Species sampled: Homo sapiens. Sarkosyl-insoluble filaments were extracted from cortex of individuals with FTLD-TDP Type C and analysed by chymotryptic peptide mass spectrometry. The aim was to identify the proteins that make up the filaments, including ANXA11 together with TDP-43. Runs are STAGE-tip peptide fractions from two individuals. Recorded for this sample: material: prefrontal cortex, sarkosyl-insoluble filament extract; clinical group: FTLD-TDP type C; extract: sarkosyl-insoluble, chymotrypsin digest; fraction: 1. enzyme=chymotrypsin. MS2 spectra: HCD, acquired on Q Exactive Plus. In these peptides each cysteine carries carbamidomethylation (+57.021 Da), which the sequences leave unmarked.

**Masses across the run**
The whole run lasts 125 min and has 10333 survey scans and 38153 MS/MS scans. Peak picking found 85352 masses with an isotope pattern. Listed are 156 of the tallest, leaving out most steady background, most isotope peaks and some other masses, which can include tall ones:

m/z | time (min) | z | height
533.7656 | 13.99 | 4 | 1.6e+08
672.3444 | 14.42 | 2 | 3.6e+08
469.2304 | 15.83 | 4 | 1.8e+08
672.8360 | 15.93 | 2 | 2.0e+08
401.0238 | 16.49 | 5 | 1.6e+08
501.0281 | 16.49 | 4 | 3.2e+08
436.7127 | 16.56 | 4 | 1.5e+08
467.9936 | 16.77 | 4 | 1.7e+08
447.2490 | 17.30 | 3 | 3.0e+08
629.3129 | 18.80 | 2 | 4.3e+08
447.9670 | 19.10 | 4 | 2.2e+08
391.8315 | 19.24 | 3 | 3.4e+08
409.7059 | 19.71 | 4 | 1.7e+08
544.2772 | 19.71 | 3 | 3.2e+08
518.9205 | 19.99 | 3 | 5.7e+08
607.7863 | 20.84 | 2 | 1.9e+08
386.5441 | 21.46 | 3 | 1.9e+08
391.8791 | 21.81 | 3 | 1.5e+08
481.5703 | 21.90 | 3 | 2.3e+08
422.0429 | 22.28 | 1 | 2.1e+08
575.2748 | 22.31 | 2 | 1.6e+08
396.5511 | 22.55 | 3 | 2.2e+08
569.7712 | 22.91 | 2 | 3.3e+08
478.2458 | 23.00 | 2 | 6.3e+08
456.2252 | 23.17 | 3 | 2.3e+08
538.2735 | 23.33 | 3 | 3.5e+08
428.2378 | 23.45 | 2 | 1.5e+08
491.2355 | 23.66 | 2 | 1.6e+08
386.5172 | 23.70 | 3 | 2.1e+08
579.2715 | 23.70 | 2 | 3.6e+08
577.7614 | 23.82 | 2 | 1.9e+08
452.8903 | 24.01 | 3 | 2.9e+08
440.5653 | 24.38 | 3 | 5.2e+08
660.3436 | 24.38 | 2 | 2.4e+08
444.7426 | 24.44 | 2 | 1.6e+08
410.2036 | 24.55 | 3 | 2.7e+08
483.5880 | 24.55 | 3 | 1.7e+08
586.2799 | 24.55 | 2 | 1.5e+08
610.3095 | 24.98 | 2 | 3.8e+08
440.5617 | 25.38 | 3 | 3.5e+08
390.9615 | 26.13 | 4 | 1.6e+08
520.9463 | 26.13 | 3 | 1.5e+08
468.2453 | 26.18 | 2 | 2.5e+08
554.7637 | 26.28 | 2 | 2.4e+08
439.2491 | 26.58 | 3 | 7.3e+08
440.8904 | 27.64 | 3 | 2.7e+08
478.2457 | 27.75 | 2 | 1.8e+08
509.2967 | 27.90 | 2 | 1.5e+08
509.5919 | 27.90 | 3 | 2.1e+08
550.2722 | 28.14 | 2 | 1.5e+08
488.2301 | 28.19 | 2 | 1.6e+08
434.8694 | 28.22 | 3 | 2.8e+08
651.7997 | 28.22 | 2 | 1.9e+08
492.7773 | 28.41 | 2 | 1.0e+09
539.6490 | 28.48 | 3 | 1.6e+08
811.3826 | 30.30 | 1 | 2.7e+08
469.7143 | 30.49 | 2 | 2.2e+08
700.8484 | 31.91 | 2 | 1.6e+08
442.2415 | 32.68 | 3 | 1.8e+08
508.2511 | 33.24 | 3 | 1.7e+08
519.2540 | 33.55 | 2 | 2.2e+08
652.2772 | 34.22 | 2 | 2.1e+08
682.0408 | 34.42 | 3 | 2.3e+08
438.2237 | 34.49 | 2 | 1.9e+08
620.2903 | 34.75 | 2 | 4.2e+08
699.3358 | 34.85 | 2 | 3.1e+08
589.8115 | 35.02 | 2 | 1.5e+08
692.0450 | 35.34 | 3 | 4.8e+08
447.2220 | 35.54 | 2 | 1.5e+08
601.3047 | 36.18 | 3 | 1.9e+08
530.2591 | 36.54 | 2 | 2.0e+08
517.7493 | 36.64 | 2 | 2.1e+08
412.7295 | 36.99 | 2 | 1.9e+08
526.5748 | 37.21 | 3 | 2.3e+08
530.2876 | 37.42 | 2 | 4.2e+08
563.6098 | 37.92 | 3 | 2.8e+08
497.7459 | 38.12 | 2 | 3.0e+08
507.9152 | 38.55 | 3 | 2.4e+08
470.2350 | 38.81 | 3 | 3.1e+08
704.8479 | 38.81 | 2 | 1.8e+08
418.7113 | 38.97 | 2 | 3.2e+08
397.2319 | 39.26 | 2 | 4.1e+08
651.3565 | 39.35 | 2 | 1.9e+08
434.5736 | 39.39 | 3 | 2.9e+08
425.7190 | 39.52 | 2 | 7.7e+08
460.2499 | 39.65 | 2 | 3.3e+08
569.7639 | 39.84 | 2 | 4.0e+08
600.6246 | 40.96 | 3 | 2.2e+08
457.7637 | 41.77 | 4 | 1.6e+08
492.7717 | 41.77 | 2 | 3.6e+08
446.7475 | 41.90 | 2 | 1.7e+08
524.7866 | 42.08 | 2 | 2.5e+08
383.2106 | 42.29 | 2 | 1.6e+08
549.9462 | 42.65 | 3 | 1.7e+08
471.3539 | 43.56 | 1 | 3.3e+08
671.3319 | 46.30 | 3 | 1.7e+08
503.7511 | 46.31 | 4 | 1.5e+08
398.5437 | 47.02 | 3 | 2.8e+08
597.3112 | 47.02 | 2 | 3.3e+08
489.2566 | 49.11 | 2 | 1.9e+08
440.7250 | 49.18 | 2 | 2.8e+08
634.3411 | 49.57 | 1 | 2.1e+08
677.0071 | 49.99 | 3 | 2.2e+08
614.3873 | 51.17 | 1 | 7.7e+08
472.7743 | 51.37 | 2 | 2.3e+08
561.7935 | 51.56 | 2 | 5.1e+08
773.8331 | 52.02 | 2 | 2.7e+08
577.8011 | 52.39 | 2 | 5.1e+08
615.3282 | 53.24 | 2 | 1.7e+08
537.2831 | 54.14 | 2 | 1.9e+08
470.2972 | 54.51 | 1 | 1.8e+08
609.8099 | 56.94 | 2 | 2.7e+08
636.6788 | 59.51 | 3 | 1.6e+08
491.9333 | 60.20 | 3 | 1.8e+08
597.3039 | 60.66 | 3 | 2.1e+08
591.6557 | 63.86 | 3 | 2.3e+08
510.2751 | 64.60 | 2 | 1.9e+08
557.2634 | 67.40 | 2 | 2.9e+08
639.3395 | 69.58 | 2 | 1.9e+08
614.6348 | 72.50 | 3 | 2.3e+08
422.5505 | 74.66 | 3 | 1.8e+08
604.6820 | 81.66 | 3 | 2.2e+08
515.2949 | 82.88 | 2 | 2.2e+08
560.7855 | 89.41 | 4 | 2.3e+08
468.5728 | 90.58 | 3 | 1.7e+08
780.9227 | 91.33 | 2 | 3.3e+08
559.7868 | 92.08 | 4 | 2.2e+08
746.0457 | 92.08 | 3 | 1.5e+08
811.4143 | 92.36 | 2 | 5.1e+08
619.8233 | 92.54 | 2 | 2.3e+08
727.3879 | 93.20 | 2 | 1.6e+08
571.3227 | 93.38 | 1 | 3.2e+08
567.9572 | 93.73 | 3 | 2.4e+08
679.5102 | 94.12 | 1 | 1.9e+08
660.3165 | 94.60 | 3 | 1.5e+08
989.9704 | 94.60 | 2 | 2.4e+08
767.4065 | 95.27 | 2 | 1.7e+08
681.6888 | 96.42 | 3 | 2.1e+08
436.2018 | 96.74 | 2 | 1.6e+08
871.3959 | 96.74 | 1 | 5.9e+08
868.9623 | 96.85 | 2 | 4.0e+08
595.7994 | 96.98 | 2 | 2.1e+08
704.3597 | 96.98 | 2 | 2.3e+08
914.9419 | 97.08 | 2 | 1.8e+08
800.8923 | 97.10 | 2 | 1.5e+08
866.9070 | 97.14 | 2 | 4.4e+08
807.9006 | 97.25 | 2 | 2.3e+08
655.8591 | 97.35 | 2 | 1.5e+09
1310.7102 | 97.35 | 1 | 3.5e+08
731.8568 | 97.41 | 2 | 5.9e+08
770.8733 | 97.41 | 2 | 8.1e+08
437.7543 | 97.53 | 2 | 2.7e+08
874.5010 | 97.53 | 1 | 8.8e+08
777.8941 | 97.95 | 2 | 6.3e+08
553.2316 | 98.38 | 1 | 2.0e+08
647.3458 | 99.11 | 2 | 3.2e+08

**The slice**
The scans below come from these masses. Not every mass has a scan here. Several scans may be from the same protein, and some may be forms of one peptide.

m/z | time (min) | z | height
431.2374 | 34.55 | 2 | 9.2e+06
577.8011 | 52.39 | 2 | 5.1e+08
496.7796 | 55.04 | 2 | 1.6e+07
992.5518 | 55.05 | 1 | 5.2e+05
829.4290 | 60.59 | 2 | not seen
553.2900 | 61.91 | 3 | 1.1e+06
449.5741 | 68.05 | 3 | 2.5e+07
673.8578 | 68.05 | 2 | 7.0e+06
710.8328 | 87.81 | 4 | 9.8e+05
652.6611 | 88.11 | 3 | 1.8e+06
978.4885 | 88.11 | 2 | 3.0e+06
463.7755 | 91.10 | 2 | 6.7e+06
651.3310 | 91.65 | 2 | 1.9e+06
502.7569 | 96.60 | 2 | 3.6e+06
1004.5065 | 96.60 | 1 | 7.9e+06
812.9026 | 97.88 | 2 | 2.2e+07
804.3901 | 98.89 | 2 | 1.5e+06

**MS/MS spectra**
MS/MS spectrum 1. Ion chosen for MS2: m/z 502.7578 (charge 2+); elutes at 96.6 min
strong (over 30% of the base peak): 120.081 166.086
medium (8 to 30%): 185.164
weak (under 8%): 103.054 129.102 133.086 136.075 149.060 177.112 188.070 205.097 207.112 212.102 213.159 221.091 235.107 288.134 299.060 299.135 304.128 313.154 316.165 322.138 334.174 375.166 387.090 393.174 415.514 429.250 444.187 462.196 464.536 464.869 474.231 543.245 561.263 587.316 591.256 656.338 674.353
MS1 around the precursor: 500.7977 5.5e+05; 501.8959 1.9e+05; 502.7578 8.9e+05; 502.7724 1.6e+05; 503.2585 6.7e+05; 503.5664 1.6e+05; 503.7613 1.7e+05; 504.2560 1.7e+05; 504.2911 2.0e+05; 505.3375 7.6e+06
Peak identities: y1+ +F at 166.086, y2+ +F at 313.154, b2+ +VI at 213.159, b6-H2O+ at 587.316, b7-H2O+ at 674.353, a2+ at 185.164, int. SF-CO at 207.112, int. YG at 221.091, int. SF at 235.107, int. YGT-H2O at 304.128, int. YGT at 322.138, int. IYG at 334.174, int. YGTA at 393.174, imm. F at 120.081, imm. Y at 136.075
Putative peptide: VIYGTASFF
Confidence: good

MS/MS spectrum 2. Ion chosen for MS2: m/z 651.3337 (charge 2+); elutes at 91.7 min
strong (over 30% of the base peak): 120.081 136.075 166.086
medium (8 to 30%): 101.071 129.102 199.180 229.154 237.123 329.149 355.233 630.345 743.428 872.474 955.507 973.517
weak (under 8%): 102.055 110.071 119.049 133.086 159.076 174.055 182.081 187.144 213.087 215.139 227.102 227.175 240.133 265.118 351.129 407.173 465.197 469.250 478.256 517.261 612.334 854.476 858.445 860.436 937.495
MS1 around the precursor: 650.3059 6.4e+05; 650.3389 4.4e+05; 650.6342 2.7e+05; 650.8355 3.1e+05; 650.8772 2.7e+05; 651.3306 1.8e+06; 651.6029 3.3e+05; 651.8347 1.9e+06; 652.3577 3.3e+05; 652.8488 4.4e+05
Peak identities: y1+ +F at 166.086, y2+ +Y at 329.149, b2+ +TG at 159.076, b5+ +TEK at 517.261, b6+ +L at 630.345, b7+ +I at 743.428, b8+ +E at 872.474, b9+ +T at 973.517, b6-H2O+ at 612.334, b9-H2O+ at 955.507, b9-H2O++ at 478.256, int. LI-CO at 199.180, int. LI at 227.175, int. TY-CO at 237.123, int. TY at 265.118, imm. E at 102.055, imm. F at 120.081, imm. Y at 136.075
Putative peptide: TGTEKLIETYF
Confidence: firm

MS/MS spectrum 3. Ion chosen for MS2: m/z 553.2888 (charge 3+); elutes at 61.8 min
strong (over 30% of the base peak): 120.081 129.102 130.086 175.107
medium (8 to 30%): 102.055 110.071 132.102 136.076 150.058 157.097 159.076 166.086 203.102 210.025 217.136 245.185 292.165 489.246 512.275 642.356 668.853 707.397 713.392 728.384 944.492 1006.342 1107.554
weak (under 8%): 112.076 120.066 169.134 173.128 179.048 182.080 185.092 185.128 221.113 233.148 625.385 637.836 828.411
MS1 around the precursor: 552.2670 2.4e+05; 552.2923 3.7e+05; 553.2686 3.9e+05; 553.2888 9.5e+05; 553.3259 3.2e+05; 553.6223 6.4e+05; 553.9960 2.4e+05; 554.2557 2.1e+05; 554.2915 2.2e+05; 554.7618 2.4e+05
Peak identities: y1+ +T at 120.066, y2+ +T at 221.113, y3++ +K at 175.107, y4+ +Y at 512.275, y13++ at 728.384, b2+ +TT at 203.102, y1-H2O+ at 102.055, b2-H2O+ at 185.092, imm. F at 120.081, imm. Y at 136.076
Putative peptide: TTGAVRQIFGDYKTT
Confidence: good

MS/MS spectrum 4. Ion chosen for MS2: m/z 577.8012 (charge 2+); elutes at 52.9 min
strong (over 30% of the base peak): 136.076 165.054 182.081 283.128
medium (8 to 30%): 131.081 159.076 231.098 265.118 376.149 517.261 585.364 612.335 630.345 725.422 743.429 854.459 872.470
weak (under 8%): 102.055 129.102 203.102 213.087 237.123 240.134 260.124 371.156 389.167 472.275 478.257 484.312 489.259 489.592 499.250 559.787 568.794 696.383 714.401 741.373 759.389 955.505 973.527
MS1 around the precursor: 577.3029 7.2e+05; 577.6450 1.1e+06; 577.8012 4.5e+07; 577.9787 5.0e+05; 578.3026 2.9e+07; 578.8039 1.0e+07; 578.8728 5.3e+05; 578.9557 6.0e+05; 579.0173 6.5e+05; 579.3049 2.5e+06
Compared with scan 2, this peptide measures about 147.07 Da lighter. The peaks in common include scan 2's b2+, b5+, b6+, b7+, b8+ and b9+. Shifted by that mass: scan 2's y2+ to 182.081 (y1+ here).
Peak identities: y1+ +Y at 182.081, y2+ +T at 283.128, b2+ +TG at 159.076, b3+ +T at 260.124, b4+ +E at 389.167, b5+ +K at 517.261, b6+ +L at 630.345, b7+ +I at 743.429, b8+ +E at 872.470, b9+ +T at 973.527, y2-H2O+ at 265.118, b4-H2O+ at 371.156, b5-H2O+ at 499.250, b6-H2O+ at 612.335, b7-H2O+ at 725.422, b8-H2O+ at 854.459, b9-H2O+ at 955.505, b9-H2O++ at 478.257, a2+ at 131.081, precursor-H2O++ at 568.794, int. TE-CO at 203.102, int. TE-H2O at 213.087, int. TE at 231.098, int. TEKL at 472.275, int. EKLI at 484.312, imm. E at 102.055, imm. Y at 136.076
Putative peptide: TGTEKLIETY
Confidence: firm

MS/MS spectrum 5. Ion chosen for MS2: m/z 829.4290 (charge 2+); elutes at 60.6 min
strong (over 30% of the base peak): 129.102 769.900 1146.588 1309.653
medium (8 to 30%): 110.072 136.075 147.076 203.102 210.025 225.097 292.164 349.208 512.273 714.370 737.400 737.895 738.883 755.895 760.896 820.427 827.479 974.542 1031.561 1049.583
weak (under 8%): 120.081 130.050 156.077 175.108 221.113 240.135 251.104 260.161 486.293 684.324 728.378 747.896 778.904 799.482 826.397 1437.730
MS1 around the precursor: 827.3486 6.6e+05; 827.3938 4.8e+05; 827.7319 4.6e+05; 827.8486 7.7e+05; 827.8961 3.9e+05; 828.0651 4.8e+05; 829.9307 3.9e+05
The same neutral mass as scan 3, in a different charge state. The peaks in common include that scan's b2+, y2+, y4+ and y13++.
Peak identities: y2+ +TT at 221.113, y3+ +K at 349.208, y4+ +Y at 512.273, y6+ +GD at 684.324, y13++ at 728.378, y14++ +T at 778.904, b2+ +TT at 203.102, b8+ at 827.479, b9+ +F at 974.542, b10+ +G at 1031.561, b11+ +D at 1146.588, b12+ +Y at 1309.653, b14++ +KT at 769.900, b14-H2O++ at 760.896, a2+ at 175.108, a8+ at 799.482, precursor-H2O++ at 820.427, int. YK at 292.164, imm. F at 120.081, imm. Y at 136.075
Putative peptide: TTGAVRQIFGDYKTT
Confidence: firm

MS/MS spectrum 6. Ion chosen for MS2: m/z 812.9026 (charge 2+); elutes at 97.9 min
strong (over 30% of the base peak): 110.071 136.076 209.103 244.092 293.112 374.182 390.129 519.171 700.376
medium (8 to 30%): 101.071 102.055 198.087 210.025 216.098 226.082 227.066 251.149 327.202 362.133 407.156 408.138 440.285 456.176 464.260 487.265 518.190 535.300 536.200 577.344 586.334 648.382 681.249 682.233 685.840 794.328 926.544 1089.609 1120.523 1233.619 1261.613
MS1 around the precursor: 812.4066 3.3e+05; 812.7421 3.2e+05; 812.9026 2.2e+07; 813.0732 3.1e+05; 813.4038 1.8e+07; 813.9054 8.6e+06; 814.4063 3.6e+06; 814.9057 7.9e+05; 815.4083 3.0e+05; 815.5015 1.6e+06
Peak identities: y3+ +HAF at 374.182, y4+ +I at 487.265, y5+ +V at 586.334, y6+ +N at 700.376, y8+ +LI at 926.544, y9+ +Y at 1089.609, b2+ +QD at 244.092, b3+ +Y at 407.156, b4+ +E at 536.200, b2-H2O+ at 226.082, b2-NH3+ at 227.066, b3-NH3+ at 390.129, b4-H2O+ at 518.190, b4-NH3+ at 519.171, b5-H2O+ at 681.249, b5-NH3+ at 682.233, b6-H2O+ at 794.328, b9-H2O+ at 1120.523, b10-H2O+ at 1233.619, b11-H2O++ at 685.840, a1+ at 101.071, a2+ at 216.098, int. HA at 209.103, int. IH at 251.149, int. YE at 293.112, int. INV at 327.202, int. DYE at 408.138, int. LINV at 440.285, int. YEY at 456.176, int. NVIH at 464.260, imm. E at 102.055, imm. H at 110.071, imm. Y at 136.076
Putative peptide: QDYEYLINVIHAF
Confidence: firm

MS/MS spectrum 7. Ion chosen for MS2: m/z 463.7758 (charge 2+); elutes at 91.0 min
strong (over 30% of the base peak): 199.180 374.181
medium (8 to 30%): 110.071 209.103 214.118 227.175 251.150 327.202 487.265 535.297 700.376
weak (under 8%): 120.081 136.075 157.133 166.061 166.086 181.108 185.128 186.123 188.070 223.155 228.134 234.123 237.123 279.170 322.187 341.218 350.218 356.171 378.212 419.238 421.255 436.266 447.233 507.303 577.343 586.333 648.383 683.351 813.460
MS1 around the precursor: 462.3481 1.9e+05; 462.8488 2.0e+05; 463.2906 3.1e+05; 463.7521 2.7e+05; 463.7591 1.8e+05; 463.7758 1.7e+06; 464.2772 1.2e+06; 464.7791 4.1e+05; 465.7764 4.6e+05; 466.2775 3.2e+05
Against scan 6, the neutral mass is about 698.25 Da lighter. Recurring here: that scan's y3+, y4+, y5+ and y6+.
Peak identities: y1+ +F at 166.086, y2+ +A at 237.123, y3+ +H at 374.181, y4+ +I at 487.265, y5+ +V at 586.333, y6+ +N at 700.376, y7+ +I at 813.460, b2+ +LI at 227.175, b3+ +N at 341.218, y3-H2O+ at 356.171, y6-NH3+ at 683.351, a2+ at 199.180, int. HA-CO at 181.108, int. NV-CO at 186.123, int. HA at 209.103, int. NV at 214.118, int. IH-CO at 223.155, int. IN at 228.134, int. IH at 251.150, int. IHA at 322.187, int. INV at 327.202, int. VIH at 350.218, int. VIHA at 421.255, imm. H at 110.071, imm. F at 120.081
Putative peptide: LINVIHAF
Confidence: firm

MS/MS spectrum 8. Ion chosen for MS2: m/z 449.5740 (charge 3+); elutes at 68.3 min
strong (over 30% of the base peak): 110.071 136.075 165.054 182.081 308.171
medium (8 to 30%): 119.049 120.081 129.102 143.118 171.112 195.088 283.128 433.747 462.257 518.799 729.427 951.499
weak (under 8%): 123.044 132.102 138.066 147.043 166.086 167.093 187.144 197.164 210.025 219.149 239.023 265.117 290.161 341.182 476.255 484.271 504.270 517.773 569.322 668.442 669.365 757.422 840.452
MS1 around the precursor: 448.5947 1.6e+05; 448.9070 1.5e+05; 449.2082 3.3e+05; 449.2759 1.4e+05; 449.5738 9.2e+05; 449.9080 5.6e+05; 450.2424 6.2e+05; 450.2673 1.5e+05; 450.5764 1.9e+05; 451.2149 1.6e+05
Peak identities: y1+ +Y at 182.081, y2+ +T at 283.128, b2+ +LG at 171.112, b3+ +H at 308.171, b9+ at 951.499, b9++ at 476.255, y2-H2O+ at 265.117, b3-H2O+ at 290.161, a2+ at 143.118, int. GH-CO at 167.093, int. GH at 195.088, int. PDK at 341.182, imm. H at 110.071, imm. F at 120.081, imm. Y at 136.075
Putative peptide: LGHPDKFVGITY
Confidence: good

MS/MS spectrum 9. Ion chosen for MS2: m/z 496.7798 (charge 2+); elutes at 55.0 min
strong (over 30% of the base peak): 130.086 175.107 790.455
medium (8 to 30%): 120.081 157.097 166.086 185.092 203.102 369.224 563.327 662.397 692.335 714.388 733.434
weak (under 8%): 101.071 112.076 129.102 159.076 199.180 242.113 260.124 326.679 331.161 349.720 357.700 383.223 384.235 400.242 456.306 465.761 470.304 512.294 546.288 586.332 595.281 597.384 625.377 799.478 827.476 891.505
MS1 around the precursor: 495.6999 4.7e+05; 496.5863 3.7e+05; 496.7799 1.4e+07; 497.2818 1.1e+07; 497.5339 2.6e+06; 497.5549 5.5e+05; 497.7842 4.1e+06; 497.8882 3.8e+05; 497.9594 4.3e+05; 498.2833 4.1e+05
Peak identities: y1+ +F at 166.086, y4+ +RQI at 563.327, y5+ +V at 662.397, y6+ +A at 733.434, y7+ +G at 790.455, y8+ +T at 891.505, b2+ +TT at 203.102, b3+ +G at 260.124, b4+ +A at 331.161, b6+ +VR at 586.332, b7+ +Q at 714.388, b7++ at 357.700, b8+ +I at 827.476, b2-H2O+ at 185.092, b3-H2O+ at 242.113, a2+ at 175.107, a8+ at 799.478, int. TG at 159.076, int. VRQ at 384.235, imm. Q at 101.071, imm. F at 120.081
Putative peptide: TTGAVRQIF
Confidence: firm

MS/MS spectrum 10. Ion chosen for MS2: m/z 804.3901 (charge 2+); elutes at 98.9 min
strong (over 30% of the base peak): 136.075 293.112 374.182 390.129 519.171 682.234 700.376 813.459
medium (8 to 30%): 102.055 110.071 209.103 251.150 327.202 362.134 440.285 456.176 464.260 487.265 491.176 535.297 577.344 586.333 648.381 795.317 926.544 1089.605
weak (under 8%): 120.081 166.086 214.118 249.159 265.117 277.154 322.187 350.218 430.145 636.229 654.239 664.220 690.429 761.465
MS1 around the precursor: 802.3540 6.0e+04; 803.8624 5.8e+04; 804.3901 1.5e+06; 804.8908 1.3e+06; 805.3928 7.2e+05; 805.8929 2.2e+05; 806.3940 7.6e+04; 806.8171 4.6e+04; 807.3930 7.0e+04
Against scan 6, the neutral mass is about 17.03 Da lighter. Recurring here: that scan's y3+, y4+, y5+, y6+, y8+ and y9+. Moved by the same mass: scan 6's b3+ to 390.129, b4+ to 519.171.
Peak identities: y1+ +F at 166.086, y3+ +HA at 374.182, y4+ +I at 487.265, y5+ +V at 586.333, y6+ +N at 700.376, y7+ +I at 813.459, y8+ +L at 926.544, y9+ +Y at 1089.605, b3+ +(-17.03)-QDY at 390.129, b4+ +E at 519.171, b5+ +Y at 682.234, b6+ +L at 795.317, b5-H2O+ at 664.220, a3+ at 362.134, a4+ at 491.176, a5+ at 654.239, int. HA at 209.103, int. NV at 214.118, int. YL-CO at 249.159, int. IH at 251.150, int. YE-CO at 265.117, int. YL at 277.154, int. YE at 293.112, int. IHA at 322.187, int. INV at 327.202, int. VIH at 350.218, int. LINV at 440.285, int. YEY at 456.176, int. NVIH at 464.260, imm. E at 102.055, imm. H at 110.071, imm. F at 120.081, imm. Y at 136.075
Putative peptide: (-17.03)-QDYEYLINVIHAF
Confidence: firm

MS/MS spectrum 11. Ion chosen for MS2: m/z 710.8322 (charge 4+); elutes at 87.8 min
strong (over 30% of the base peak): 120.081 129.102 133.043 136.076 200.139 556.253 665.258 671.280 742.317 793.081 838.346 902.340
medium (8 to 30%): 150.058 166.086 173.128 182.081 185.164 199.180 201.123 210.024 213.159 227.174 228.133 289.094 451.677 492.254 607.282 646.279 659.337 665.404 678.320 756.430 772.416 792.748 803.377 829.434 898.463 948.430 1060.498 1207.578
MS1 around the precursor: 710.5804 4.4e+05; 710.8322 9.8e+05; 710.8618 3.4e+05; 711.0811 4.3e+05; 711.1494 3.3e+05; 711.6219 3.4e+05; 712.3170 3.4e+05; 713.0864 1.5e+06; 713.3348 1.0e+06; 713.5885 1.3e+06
Peak identities: y1+ +Y at 182.081, y4+ +ARM(+15.99) at 556.253, y5+ +D at 671.280, y6+ +A at 742.317, y7+ +C at 902.340, y7++ at 451.677, y4-CH4SO+ at 492.254, y5-CH4SO+ at 607.282, y6-CH4SO+ at 678.320, y7-CH4SO+ at 838.346, imm. F at 120.081, imm. C(cam) at 133.043, imm. Y at 136.076
Putative peptide: TTCQSIAFPSKTSASIGSLCADARM(+15.99)Y with an M+1 precursor
Confidence: tentative

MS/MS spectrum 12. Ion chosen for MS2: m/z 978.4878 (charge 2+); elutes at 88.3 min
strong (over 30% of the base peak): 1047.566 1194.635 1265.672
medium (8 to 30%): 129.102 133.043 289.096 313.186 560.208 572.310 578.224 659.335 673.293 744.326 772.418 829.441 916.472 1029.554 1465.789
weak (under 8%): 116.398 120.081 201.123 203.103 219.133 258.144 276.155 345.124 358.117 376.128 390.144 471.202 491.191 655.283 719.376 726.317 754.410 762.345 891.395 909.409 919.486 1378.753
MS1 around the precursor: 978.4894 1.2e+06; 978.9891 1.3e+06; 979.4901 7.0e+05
Peak identities: y2+ +SL at 219.133, y3+ +G at 276.155, y11+ at 1047.566, y12+ +F at 1194.635, y13+ +A at 1265.672, y14+ +I at 1378.753, y15+ +S at 1465.789, b2+ +TT at 203.103, b4+ +CQ at 491.191, b5+ +S at 578.224, b7+ +IA at 762.345, b8+ +F at 909.409, y2-H2O+ at 201.123, y3-H2O+ at 258.144, y11-H2O+ at 1029.554, b3-H2O+ at 345.124, b5-H2O+ at 560.208, b6-H2O+ at 673.293, b7-H2O+ at 744.326, b8-H2O+ at 891.395, int. CQ at 289.096, int. PSK at 313.186, int. CQS-H2O at 358.117, int. CQS at 376.128, int. TCQ at 390.144, imm. F at 120.081, imm. C(cam) at 133.043
Putative peptide: TTCQSIAFPSKTSASIGSL
Confidence: good

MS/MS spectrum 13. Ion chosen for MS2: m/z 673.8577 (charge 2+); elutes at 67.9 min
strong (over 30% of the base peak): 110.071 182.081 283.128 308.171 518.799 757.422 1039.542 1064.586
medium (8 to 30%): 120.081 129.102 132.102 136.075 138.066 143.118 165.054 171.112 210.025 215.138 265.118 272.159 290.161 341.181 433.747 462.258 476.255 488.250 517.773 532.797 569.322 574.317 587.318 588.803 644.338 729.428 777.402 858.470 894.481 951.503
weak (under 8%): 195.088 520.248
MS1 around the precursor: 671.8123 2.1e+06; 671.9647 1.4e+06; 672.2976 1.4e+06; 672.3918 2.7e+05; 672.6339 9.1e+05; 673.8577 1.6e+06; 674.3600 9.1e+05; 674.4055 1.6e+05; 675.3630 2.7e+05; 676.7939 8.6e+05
The same neutral mass as scan 8, at another charge and at about the same time. Shared peaks include that scan's b2+, b3+, b9+, b9++, y1+ and y2+.
Peak identities: y1+ +Y at 182.081, y2+ +T at 283.128, y9+ at 1039.542, y10++ +H at 588.803, b2+ +LG at 171.112, b3+ +H at 308.171, b5+ +PD at 520.248, b8+ +KFV at 894.481, b9+ +G at 951.503, b9++ at 476.255, b10+ +I at 1064.586, b10++ at 532.797, y2-H2O+ at 265.118, b3-H2O+ at 290.161, b7-H2O+ at 777.402, b11-H2O++ at 574.317, a2+ at 143.118, int. GH at 195.088, int. IT at 215.138, int. GIT at 272.159, int. PDK at 341.181, int. PDKF at 488.250, int. PDKFV at 587.318, int. PDKFVG at 644.338, imm. H at 110.071, imm. F at 120.081, imm. Y at 136.075
Putative peptide: LGHPDKFVGITY
Confidence: firm

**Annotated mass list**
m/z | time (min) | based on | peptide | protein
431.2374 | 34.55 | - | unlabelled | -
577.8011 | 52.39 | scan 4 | TGTEKLIETY | PLP1
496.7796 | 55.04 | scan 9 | TTGAVRQIF | PLP1
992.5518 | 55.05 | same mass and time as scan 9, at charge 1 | TTGAVRQIF | PLP1
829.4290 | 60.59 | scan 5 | TTGAVRQIFGDYKTT | PLP1
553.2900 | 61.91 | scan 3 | TTGAVRQIFGDYKTT | PLP1
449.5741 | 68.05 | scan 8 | LGHPDKFVGITY | PLP1
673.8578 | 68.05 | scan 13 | LGHPDKFVGITY | PLP1
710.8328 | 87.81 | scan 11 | TTCQSIAFPSKTSASIGSLCADARM(+15.99)Y with an M+1 precursor (uncertain) | PLP1, if the peptide is right
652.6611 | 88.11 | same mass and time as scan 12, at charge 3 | TTCQSIAFPSKTSASIGSL | PLP1
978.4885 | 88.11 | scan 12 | TTCQSIAFPSKTSASIGSL | PLP1
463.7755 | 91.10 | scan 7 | LINVIHAF | PLP1
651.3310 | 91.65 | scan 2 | TGTEKLIETYF | PLP1
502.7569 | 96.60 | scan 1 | VIYGTASFF | PLP1
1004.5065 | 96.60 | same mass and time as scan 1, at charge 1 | VIYGTASFF | PLP1
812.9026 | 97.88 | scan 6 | QDYEYLINVIHAF | PLP1
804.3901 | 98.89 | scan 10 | (-17.03)-QDYEYLINVIHAF | PLP1

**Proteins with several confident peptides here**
- Scans 1, 2, 3, 4, 5, 6, 7, 8, 9, 10, 12 and 13: 9 peptides of Myelin proteolipid protein (PLP1, P60201). These scans cover residues 41-51, 56-68, 71-79, 93-107, 146-157 and 182-200 of its 277 residues. Scan 11 may belong here too.